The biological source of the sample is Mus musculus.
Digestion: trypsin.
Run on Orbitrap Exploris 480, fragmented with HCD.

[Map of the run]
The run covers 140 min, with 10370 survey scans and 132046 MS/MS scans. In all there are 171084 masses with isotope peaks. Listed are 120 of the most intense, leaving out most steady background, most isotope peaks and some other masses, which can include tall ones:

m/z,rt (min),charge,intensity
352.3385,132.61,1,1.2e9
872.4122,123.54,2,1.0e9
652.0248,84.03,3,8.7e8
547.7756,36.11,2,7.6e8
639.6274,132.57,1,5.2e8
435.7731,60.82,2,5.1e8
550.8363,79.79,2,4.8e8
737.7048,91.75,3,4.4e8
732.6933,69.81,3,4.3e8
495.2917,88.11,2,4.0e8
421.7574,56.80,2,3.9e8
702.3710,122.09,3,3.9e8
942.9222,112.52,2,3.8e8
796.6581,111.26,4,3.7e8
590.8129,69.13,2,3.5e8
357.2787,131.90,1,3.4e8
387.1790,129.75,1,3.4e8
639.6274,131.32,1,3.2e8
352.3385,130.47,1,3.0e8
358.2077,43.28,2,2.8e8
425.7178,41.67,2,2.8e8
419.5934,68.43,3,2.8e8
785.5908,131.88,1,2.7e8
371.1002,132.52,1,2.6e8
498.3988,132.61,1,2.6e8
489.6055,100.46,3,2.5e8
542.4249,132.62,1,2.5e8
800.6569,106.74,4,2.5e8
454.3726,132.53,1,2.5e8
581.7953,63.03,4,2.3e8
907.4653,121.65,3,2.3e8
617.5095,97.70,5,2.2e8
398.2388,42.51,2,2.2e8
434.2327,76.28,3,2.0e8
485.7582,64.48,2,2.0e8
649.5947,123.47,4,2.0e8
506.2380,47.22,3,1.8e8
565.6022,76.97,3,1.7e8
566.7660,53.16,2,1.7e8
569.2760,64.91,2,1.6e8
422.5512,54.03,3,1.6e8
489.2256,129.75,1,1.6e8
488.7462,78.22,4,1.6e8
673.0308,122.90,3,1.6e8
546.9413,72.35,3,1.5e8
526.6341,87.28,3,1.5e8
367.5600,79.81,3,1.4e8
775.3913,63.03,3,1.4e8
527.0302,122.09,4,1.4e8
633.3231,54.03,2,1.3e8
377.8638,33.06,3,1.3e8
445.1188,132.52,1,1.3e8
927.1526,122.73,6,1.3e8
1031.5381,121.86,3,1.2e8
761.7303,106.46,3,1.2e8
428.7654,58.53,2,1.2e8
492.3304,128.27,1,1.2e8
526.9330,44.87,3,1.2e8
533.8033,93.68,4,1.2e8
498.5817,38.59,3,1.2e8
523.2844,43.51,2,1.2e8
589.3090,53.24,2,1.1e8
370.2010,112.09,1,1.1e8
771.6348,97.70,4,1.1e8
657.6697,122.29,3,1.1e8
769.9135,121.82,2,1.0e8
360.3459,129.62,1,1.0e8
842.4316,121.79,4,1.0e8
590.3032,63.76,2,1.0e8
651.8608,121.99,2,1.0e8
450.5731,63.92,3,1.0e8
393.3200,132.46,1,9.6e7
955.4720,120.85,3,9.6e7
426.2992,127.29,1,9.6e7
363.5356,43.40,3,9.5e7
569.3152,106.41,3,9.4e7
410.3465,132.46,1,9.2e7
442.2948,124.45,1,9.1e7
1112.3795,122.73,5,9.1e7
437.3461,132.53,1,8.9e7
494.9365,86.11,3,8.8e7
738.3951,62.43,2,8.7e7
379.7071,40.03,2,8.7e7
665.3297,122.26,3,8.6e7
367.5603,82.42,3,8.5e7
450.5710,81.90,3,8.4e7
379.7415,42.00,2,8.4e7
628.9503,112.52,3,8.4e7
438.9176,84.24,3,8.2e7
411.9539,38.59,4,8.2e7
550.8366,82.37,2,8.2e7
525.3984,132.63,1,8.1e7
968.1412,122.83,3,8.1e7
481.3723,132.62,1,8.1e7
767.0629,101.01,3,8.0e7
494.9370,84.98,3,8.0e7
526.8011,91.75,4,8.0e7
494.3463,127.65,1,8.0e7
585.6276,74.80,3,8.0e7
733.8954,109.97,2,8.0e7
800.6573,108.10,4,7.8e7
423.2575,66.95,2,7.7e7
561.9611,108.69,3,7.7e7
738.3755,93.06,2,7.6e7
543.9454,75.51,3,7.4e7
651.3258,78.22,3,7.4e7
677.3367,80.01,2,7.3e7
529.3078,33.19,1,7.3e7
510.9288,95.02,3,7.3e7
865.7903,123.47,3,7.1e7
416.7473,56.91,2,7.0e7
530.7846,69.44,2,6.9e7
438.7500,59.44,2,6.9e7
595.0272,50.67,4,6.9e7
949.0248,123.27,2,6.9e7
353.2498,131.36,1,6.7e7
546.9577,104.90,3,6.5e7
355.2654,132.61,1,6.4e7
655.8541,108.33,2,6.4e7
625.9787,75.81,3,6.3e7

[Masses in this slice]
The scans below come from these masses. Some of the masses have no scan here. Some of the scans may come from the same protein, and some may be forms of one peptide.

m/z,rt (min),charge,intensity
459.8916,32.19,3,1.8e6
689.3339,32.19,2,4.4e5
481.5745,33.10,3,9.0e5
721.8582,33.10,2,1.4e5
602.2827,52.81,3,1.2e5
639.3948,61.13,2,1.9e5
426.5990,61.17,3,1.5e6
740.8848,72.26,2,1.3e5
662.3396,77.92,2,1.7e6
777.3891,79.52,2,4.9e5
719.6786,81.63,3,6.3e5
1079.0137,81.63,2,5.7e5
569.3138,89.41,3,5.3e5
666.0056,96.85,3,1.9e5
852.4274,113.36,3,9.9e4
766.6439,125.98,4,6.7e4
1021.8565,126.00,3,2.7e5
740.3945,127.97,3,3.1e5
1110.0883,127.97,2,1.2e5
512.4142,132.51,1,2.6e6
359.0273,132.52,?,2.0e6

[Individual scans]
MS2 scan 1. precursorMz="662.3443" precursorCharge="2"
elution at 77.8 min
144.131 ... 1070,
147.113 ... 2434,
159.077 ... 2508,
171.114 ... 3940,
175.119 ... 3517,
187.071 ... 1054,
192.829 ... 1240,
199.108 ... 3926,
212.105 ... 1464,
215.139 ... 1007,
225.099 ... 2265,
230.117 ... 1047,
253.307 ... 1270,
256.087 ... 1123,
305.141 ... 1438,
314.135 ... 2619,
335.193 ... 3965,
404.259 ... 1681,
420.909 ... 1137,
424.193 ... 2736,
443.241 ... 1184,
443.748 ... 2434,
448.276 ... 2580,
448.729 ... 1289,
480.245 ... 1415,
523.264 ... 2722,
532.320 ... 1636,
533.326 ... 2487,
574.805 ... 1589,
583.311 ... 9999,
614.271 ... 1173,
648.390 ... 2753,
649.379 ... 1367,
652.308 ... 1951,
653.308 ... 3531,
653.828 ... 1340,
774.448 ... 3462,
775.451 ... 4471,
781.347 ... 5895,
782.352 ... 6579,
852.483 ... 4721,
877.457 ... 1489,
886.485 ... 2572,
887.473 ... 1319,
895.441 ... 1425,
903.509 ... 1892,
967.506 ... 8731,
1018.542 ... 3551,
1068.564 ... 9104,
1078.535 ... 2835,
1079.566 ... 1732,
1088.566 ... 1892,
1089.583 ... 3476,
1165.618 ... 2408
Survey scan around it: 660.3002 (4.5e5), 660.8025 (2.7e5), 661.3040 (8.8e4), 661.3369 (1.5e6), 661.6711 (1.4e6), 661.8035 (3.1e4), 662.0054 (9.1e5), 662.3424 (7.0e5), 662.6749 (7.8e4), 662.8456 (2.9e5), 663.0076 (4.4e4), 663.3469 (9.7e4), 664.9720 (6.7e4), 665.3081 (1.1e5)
ID: GTPTDGFTVLSTK (very high)
Protein: Core histone macro-H2A.1 (Macroh2a1, Q9QZQ8)
Peak assignments:
| m/z | ion |
|---|---|
| 583.311 | y11^2+ |
| 1068.564 | y10 |
| 967.506 | y9 |
| 852.483 | y8 |
| 335.193 | y3 |
| 648.390 | y6 |
| 314.135 | PTD internal |
| 448.276 | y4 |
| 159.077 | b2 |
| 147.113 | y1 |
| 1165.618 | y11 |
| 574.805 | y11-NH3^2+ |
| 653.828 | parent-NH3^2+ |

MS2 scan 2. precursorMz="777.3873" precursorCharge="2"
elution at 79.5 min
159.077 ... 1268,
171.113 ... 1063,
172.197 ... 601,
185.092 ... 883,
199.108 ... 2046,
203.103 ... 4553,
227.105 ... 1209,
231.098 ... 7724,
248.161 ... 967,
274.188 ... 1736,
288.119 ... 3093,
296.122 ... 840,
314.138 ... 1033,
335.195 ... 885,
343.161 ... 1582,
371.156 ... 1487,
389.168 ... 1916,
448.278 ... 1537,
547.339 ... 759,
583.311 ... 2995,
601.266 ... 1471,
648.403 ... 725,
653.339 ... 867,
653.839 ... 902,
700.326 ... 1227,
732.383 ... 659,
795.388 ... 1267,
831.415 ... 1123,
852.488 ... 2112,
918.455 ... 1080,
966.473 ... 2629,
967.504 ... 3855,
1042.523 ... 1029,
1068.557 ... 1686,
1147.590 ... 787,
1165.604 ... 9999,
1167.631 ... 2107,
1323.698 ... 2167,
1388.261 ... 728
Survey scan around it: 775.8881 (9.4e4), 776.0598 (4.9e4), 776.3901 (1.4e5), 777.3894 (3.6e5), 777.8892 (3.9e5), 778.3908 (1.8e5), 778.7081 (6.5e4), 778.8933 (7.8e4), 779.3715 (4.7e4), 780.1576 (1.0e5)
Against scan 1, this peptide measures about 230.09 Da heavier. Recurring here: scan 1's y3, y4, y6, y8, y9, y10, y11 and y11^2+. Shifted by that mass: scan 1's b2 to 389.168 (b4 here).
ID: TEGTPTDGFTVLSTK (very high)
Protein: Core histone macro-H2A.1 (Macroh2a1, Q9QZQ8)
Peak assignments:
| m/z | ion |
|---|---|
| 1165.604 | y11 |
| 231.098 | b2 |
| 203.103 | a2 |
| 967.504 | y9 |
| 288.119 | b3 |
| 583.311 | y11^2+ |
| 1323.698 | y13 |
| 852.488 | y8 |
| 199.108 | TP internal |
| 389.168 | b4 |
| 1068.557 | y10 |
| 448.278 | y4 |
| 371.156 | b4-H2O |
| 159.077 | GT internal |
| 171.113 | TP-CO internal |
| 248.161 | y2 |
| 653.839 | y13-NH3^2+ |
| 335.195 | y3 |
| 653.339 | y13-H2O^2+ |
| 1147.590 | y11-H2O |
| 547.339 | y5 |
| 648.403 | y6 |

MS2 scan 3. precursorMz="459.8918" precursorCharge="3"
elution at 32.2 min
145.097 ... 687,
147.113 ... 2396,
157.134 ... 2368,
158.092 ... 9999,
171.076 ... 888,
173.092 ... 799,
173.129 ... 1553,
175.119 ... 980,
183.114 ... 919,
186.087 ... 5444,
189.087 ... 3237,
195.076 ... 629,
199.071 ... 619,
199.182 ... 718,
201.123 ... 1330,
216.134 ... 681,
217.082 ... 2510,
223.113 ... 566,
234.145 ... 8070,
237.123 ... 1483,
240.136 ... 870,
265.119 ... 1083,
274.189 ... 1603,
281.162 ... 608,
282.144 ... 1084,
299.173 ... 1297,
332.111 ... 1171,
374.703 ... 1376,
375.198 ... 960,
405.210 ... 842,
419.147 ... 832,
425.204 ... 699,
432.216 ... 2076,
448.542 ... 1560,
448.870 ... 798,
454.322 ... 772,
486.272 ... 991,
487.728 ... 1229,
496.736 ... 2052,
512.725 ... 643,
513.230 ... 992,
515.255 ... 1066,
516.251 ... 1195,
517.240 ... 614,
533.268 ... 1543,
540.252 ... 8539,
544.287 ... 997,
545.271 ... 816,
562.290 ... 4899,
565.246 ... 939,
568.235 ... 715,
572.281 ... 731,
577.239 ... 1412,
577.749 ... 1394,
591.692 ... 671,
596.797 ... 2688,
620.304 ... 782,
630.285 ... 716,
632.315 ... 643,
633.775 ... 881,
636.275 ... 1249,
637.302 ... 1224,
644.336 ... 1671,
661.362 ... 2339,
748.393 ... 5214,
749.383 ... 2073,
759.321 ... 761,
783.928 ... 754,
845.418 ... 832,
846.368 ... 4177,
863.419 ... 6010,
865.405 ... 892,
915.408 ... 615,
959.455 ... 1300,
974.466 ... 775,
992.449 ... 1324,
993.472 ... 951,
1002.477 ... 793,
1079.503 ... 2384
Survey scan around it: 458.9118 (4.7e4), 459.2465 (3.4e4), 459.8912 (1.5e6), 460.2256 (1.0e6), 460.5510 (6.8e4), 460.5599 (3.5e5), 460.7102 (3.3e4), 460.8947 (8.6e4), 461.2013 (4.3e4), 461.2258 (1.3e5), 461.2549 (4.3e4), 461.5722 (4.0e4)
ID: NALSEDSVGRDSK (very high)
Protein: C5a anaphylatoxin chemotactic receptor 1 (C5ar1, P30993)
Peak assignments:
| m/z | ion |
|---|---|
| 158.092 | a2 |
| 540.252 | y10^2+ |
| 234.145 | y2 |
| 863.419 | y8 |
| 186.087 | b2 |
| 748.393 | y7 |
| 562.290 | y5 |
| 189.087 | SE-CO internal |
| 596.797 | y11^2+ |
| 217.082 | SE internal |
| 147.113 | y1 |
| 1079.503 | y10 |
| 661.362 | y6 |
| 432.216 | y8^2+ |
| 496.736 | y9^2+ |
| 644.336 | y6-NH3 |
| 173.129 | LS-CO internal |
| 374.703 | y7^2+ |
| 201.123 | LS internal |
| 992.449 | y9 |
| 299.173 | b3 |
| 487.728 | y9-H2O^2+ |
| 332.111 | SED internal |
| 282.144 | b3-NH3 |
| 515.255 | b5 |
| 544.287 | y5-H2O |
| 183.114 | LS-H2O internal |
| 845.418 | y8-H2O |
| 545.271 | y5-NH3 |
| 974.466 | y9-H2O |
| 630.285 | b6 |
| 216.134 | y2-H2O |
| 632.315 | y12^2+ |
| 199.071 | SE-H2O internal |
| 281.162 | b3-H2O |

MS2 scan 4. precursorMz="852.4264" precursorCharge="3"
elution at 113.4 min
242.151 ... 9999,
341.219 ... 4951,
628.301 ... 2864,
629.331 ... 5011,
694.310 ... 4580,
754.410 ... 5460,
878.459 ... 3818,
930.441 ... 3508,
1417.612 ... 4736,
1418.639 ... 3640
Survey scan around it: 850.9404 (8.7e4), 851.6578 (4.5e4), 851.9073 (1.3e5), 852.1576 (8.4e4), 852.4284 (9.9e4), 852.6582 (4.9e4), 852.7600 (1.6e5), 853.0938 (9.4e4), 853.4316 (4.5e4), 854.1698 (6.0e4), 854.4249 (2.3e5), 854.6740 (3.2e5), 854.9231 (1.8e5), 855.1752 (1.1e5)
ID: LQVVQADIASIDSDAVVHPTNTDF (high)
Protein: Core histone macro-H2A.1 (Macroh2a1, Q9QZQ8)
Peak assignments:
| m/z | ion |
|---|---|
| 242.151 | b2 |
| 754.410 | b7 |
| 341.219 | b3 |
| 1417.612 | y13 |
| 694.310 | y6 |
| 930.441 | y8 |

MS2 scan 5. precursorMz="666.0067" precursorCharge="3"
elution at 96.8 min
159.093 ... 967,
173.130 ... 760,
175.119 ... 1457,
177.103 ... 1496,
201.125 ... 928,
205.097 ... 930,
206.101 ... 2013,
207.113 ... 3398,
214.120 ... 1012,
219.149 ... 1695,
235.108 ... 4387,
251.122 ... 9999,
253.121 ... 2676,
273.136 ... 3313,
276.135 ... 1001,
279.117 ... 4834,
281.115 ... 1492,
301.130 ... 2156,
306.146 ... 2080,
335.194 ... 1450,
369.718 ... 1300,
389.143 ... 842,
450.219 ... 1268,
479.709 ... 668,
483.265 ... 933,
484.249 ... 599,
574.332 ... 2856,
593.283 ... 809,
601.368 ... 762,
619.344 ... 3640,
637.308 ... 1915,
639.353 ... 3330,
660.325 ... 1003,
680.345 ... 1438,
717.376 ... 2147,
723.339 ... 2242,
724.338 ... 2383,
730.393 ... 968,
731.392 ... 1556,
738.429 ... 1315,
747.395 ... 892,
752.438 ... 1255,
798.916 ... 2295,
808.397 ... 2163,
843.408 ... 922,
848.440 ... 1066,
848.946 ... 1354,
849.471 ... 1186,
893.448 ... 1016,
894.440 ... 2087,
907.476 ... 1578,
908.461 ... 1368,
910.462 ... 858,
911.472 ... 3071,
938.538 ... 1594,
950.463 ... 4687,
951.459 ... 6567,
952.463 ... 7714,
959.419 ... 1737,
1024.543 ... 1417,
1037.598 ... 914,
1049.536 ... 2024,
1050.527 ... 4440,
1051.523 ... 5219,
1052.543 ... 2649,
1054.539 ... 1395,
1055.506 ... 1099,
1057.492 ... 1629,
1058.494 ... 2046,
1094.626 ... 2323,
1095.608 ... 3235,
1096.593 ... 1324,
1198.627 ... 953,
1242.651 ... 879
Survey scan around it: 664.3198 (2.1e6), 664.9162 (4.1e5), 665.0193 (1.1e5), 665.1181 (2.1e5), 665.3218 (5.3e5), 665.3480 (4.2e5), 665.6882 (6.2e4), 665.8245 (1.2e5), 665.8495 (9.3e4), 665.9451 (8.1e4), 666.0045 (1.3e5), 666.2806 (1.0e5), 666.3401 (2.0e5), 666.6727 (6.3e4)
ID: NWVYSHDGVSLHELLAR (very high)
Protein: Frataxin, mitochondrial (Fxn, O35943)
Peak assignments:
| m/z | ion |
|---|---|
| 273.136 | a2 |
| 1094.626 | y10 |
| 798.916 | y14^2+ |
| 301.130 | b2 |
| 717.376 | y13^2+ |
| 959.419 | b8 |
| 938.538 | y8 |
| 175.119 | y1 |
| 848.946 | y15^2+ iso1 |
| 738.429 | y6 |
| 369.718 | y6^2+ |
| 848.440 | y15^2+ |
| 660.325 | parent-NH3^3+ |
| 159.093 | imm(W) |
| 1037.598 | y9 |
| 601.368 | y5 |

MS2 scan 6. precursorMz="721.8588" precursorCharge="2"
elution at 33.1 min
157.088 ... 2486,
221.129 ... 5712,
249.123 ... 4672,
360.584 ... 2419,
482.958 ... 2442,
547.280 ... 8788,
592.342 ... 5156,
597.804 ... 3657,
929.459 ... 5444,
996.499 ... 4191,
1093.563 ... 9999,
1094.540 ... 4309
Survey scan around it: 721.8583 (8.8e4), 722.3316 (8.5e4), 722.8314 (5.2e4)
ID: TFTPSTTDTSTRK (high)
Protein: C5a anaphylatoxin chemotactic receptor 1 (C5ar1, P30993)
Peak assignments:
| m/z | ion |
|---|---|
| 1093.563 | y10 |
| 547.280 | y10^2+ |
| 221.129 | a2 |
| 592.342 | y5 |
| 249.123 | b2 |
| 996.499 | y9 |
| 597.804 | y11^2+ |

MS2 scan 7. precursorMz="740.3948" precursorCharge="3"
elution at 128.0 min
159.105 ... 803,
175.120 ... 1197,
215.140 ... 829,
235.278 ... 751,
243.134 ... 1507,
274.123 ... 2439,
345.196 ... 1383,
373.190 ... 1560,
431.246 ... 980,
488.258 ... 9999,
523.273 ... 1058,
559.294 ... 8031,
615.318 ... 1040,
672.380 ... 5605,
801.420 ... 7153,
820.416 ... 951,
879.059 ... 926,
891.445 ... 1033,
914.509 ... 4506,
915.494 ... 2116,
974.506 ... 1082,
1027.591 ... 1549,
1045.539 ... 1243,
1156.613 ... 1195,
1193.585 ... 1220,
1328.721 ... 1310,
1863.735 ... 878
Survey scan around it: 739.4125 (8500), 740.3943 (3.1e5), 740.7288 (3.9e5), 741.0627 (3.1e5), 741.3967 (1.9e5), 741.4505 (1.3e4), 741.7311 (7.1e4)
ID: MAAVLEYLTAEILELAGNAAR (very high)
Protein: Core histone macro-H2A.1 (Macroh2a1, Q9QZQ8) (or a close relative)
Peak assignments:
| m/z | ion |
|---|---|
| 488.258 | y5 |
| 559.294 | y6 |
| 801.420 | y8 |
| 672.380 | y7 |
| 914.509 | y9 |
| 274.123 | b3 |
| 915.494 | y17-NH3^2+ |
| 373.190 | b4 |
| 1027.591 | y10 |
| 243.134 | LE internal |
| 345.196 | a4 |
| 1328.721 | y13 |
| 1045.539 | b10-H2O |
| 175.120 | y1 |
| 974.506 | b9-H2O |
| 615.318 | b6 |
| 215.140 | LT internal |

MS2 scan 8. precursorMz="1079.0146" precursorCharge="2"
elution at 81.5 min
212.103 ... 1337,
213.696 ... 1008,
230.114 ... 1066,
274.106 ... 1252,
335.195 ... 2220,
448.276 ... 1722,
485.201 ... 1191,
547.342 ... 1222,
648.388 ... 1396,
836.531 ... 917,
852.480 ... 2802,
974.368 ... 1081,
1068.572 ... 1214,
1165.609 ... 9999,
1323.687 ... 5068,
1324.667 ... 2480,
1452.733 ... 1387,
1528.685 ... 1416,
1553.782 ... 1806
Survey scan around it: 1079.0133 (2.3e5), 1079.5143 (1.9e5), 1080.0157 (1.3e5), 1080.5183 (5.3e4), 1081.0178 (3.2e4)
Relative to scan 2, this peptide measures about 603.25 Da heavier. Recurring here: that scan's y3, y4, y5, y6, y8, y10, y11 and y13.
ID: AASADSTTEGTPTDGFTVLSTK (very high)
Protein: Core histone macro-H2A.1 (Macroh2a1, Q9QZQ8)
Peak assignments:
| m/z | ion |
|---|---|
| 1165.609 | y11 |
| 1323.687 | y13 |
| 852.480 | y8 |
| 335.195 | y3 |
| 1553.782 | y15 |
| 448.276 | y4 |
| 648.388 | y6 |
| 1452.733 | y14 |
| 212.103 | b3-H2O |
| 274.106 | SAD internal |
| 547.342 | y5 |
| 1068.572 | y10 |
| 485.201 | b6-H2O |
| 230.114 | b3 |

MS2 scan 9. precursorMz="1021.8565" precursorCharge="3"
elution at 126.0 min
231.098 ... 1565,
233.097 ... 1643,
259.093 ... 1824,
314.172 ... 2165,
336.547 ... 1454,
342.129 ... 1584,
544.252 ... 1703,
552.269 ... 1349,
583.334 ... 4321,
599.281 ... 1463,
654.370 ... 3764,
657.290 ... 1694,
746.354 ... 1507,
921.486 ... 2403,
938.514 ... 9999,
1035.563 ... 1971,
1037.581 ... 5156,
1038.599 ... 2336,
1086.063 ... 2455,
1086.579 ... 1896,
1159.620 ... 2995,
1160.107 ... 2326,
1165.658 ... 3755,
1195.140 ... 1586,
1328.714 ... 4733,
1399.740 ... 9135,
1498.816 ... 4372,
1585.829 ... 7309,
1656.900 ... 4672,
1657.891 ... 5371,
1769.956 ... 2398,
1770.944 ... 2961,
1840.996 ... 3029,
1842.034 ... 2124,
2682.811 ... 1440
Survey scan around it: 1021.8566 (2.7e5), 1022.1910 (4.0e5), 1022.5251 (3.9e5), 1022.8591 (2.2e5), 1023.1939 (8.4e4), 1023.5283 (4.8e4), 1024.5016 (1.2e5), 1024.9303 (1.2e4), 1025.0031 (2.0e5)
ID: ALEETMAFTTQALASVAYQVGNLAGHTLR (very high)
Protein: ABI gene family member 3 (Abi3, Q8BYZ1)
Peak assignments:
| m/z | ion |
|---|---|
| 938.514 | y9 |
| 1399.740 | y13 |
| 1585.829 | y15 |
| 1657.891 | y16 iso1 |
| 1037.581 | y10 |
| 1328.714 | y12 |
| 1656.900 | y16 |
| 1498.816 | y14 |
| 583.334 | y5 |
| 654.370 | y6 |
| 1165.658 | y11 |
| 1840.996 | y18 |
| 1159.620 | y22^2+ |
| 1770.944 | y17 iso1 |
| 1086.063 | y21^2+ |
| 921.486 | y9-NH3 |
| 1769.956 | y17 |
| 314.172 | b3 |
| 1035.563 | y20^2+ |
| 259.093 | EE internal |
| 544.252 | b5 |
| 657.290 | b6-H2O |
| 233.097 | TM internal |
| 1195.140 | y23^2+ |
| 231.098 | ET internal |

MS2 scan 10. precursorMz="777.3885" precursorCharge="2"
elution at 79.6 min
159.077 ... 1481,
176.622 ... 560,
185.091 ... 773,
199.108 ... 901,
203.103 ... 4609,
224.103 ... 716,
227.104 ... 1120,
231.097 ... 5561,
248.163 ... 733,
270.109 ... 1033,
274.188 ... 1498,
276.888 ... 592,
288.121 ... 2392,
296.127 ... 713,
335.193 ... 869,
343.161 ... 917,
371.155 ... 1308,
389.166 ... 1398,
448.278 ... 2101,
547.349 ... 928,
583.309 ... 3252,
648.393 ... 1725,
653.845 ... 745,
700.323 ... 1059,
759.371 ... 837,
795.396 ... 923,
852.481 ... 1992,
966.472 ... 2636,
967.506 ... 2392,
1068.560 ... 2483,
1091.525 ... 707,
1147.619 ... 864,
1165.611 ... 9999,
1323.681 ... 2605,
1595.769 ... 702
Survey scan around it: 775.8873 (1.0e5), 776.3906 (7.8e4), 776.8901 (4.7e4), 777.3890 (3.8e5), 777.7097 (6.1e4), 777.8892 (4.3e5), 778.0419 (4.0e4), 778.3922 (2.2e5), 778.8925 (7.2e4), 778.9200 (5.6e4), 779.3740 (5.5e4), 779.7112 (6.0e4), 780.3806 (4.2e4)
Same precursor as scan 2 and at about the same time. Recurring here: that scan's y5, y6, y8, y9, y10, y11, y11^2+ and y13.
ID: TEGTPTDGFTVLSTK (very high)
Protein: Core histone macro-H2A.1 (Macroh2a1, Q9QZQ8)
Peak assignments:
| m/z | ion |
|---|---|
| 1165.611 | y11 |
| 231.097 | b2 |
| 203.103 | a2 |
| 583.309 | y11^2+ |
| 1323.681 | y13 |
| 1068.560 | y10 |
| 288.121 | b3 |
| 967.506 | y9 |
| 448.278 | y4 |
| 852.481 | y8 |
| 648.393 | y6 |
| 159.077 | GT internal |
| 389.166 | b4 |
| 371.155 | b4-H2O |
| 270.109 | b3-H2O |
| 547.349 | y5 |
| 199.108 | TP internal |
| 335.193 | y3 |
| 248.163 | y2 |

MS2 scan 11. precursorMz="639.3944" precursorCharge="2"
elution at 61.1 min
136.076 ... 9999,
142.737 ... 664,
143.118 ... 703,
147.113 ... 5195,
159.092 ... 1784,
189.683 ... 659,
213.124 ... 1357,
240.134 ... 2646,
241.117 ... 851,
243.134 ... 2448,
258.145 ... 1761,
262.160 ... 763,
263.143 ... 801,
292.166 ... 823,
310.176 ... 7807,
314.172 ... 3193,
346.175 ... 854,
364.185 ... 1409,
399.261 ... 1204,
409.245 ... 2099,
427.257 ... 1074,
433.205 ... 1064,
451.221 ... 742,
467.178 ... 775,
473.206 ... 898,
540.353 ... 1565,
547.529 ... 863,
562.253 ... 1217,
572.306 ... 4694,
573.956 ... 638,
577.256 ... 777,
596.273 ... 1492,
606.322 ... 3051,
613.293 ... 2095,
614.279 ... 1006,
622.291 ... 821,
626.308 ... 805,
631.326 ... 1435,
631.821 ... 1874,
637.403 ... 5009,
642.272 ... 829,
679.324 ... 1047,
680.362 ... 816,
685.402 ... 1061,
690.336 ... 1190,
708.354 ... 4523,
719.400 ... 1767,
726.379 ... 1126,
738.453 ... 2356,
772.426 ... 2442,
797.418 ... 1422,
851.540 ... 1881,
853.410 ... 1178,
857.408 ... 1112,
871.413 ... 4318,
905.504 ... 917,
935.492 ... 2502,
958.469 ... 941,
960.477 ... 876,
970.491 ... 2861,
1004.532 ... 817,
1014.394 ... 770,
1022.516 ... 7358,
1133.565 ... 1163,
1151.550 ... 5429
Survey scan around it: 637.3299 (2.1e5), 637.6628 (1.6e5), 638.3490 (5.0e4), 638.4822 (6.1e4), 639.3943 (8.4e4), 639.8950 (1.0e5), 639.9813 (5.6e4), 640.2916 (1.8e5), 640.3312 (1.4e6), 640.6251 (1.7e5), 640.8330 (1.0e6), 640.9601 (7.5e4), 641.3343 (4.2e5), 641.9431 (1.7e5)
ID: LEAIITPPPAKK (very high)
Protein: Core histone macro-H2A.1 (Macroh2a1, Q9QZQ8)
Peak assignments:
| m/z | ion |
|---|---|
| 147.113 | y1 |
| 637.403 | y6 |
| 314.172 | b3 |
| 243.134 | b2 |
| 738.453 | b7 |
| 409.245 | b4-H2O |
| 851.540 | y8 |
| 540.353 | y5 |
| 399.261 | a4 |
| 427.257 | b4 |
Likely also present: KESYSIYVYK (2+, m/z 640.33): b2 258.145, y2 310.176, y4 572.306, b6 708.354, y6 772.426, y7 935.492, b8 970.491, y8 1022.516

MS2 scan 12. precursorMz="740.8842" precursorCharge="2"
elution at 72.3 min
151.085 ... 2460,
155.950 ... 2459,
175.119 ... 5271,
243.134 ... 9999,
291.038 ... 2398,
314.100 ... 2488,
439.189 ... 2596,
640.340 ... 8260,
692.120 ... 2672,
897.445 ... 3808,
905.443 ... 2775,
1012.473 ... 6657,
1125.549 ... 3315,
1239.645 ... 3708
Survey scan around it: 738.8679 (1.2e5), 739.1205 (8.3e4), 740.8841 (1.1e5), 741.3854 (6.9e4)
ID: IEILDEQPSPSPR (very high)
Protein: Sp110 nuclear body protein (Sp110, Q8BVK9)
Peak assignments:
| m/z | ion |
|---|---|
| 243.134 | b2 |
| 640.340 | y6 |
| 1012.473 | y9 |
| 175.119 | y1 |
| 897.445 | y8 |
| 1125.549 | y10 |

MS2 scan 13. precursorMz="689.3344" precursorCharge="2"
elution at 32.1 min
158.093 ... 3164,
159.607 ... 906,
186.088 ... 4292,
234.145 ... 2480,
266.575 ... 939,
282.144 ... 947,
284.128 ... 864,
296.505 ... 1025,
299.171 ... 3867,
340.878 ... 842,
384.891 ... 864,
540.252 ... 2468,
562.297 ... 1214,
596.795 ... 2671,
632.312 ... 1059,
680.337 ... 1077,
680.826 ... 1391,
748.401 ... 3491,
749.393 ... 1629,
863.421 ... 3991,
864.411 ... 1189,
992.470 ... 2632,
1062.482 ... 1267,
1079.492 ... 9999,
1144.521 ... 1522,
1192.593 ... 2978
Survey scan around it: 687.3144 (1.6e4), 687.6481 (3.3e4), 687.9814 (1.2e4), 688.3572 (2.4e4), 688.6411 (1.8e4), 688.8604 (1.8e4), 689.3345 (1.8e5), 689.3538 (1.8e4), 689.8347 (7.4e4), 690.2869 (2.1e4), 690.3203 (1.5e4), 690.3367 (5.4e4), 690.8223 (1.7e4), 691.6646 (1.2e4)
The same neutral mass as scan 3, at another charge and at about the same time. Recurring here: that scan's y5, y7, y8, y9, y10, y10^2+, y11^2+ and y12^2+.
ID: NALSEDSVGRDSK (very high)
Protein: C5a anaphylatoxin chemotactic receptor 1 (C5ar1, P30993)
Peak assignments:
| m/z | ion |
|---|---|
| 1079.492 | y10 |
| 186.088 | b2 |
| 863.421 | y8 |
| 299.171 | b3 |
| 748.401 | y7 |
| 158.093 | a2 |
| 1192.593 | y11 |
| 596.795 | y11^2+ |
| 992.470 | y9 |
| 234.145 | y2 |
| 540.252 | y10^2+ |
| 1144.521 | b11 |
| 680.826 | parent-NH3^2+ |
| 1062.482 | y10-NH3 |
| 562.297 | y5 |
| 680.337 | parent-H2O^2+ |
| 632.312 | y12^2+ |
| 282.144 | b3-NH3 |

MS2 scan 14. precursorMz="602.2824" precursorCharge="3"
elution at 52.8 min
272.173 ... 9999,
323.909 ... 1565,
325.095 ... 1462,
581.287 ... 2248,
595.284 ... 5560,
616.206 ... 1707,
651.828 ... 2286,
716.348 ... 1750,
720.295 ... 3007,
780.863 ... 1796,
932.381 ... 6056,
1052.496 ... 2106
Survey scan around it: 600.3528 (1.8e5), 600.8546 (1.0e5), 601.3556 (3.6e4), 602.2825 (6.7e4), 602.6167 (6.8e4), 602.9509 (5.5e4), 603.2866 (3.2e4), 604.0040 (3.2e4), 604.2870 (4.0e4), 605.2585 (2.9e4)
ID: LSQEHLESQHLEEEP (high)
Protein: von Hippel-Lindau disease tumor suppressor (Vhl, P40338)
Peak assignments:
| m/z | ion |
|---|---|
| 595.284 | b5 |
| 651.828 | b11^2+ |
| 1052.496 | b9 |
| 780.863 | b13^2+ |
| 716.348 | b12^2+ |

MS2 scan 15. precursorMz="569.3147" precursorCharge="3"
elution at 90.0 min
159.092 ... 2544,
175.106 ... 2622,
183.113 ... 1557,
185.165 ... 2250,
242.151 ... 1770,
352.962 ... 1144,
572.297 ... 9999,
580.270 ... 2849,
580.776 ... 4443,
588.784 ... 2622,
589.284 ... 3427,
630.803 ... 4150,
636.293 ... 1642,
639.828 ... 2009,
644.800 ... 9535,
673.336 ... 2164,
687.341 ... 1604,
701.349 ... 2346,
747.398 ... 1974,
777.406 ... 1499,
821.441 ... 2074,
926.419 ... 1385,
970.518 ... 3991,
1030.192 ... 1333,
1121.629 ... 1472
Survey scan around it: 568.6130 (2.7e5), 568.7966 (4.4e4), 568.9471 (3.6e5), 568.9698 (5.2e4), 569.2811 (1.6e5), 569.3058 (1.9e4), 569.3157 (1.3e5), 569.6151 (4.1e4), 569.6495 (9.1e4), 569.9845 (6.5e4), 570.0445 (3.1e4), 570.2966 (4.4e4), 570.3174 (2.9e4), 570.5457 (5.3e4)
ID: VIPPESLPSLTPYHR (high)
Protein: ABI gene family member 3 (Abi3, Q8BYZ1)
Peak assignments:
| m/z | ion |
|---|---|
| 572.297 | y4 |
| 970.518 | y8 |
| 185.165 | a2 |
| 673.336 | y5 |
| 747.398 | y13^2+ |

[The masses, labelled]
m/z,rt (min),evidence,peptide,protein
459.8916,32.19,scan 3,NALSEDSVGRDSK,C5ar1
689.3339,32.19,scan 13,NALSEDSVGRDSK,C5ar1
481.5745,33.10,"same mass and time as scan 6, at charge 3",TFTPSTTDTSTRK,C5ar1
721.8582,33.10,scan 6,TFTPSTTDTSTRK,C5ar1
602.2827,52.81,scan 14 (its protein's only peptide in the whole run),LSQEHLESQHLEEEP,Vhl (rests on one peptide)
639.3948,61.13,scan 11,LEAIITPPPAKK,Macroh2a1
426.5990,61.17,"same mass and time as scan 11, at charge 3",LEAIITPPPAKK,Macroh2a1
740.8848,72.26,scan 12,IEILDEQPSPSPR,Sp110
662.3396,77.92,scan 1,GTPTDGFTVLSTK,Macroh2a1
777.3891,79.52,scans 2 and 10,TEGTPTDGFTVLSTK,Macroh2a1
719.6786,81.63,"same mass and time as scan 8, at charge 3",AASADSTTEGTPTDGFTVLSTK,Macroh2a1
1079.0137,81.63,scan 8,AASADSTTEGTPTDGFTVLSTK,Macroh2a1
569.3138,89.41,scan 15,VIPPESLPSLTPYHR,Abi3
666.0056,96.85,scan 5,NWVYSHDGVSLHELLAR,Fxn
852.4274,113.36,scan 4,LQVVQADIASIDSDAVVHPTNTDF,Macroh2a1
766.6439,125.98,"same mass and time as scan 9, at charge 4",ALEETMAFTTQALASVAYQVGNLAGHTLR,Abi3
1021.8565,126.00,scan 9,ALEETMAFTTQALASVAYQVGNLAGHTLR,Abi3
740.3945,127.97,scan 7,MAAVLEYLTAEILELAGNAAR,Macroh2a1 (or a close relative)
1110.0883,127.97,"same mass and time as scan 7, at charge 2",MAAVLEYLTAEILELAGNAAR,Macroh2a1 (or a close relative)
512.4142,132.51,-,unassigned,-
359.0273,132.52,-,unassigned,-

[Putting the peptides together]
- Scans 1, 2, 4, 7, 8, 10 and 11: 6 peptides of Core histone macro-H2A.1 (Macroh2a1, Q9QZQ8). These scans cover residues 49-69, 124-135, 168-189 and 197-220 of its 369 residues. 1 of the peptides could also come from a close relative.
- Scans 3, 6 and 13: 2 peptides of C5a anaphylatoxin chemotactic receptor 1 (C5ar1, P30993). These scans cover residues 322-347 of its 351 residues.
- Scans 9 and 15: 2 peptides of ABI gene family member 3 (Abi3, Q8BYZ1). These scans cover residues 49-77 and 127-141 of its 367 residues.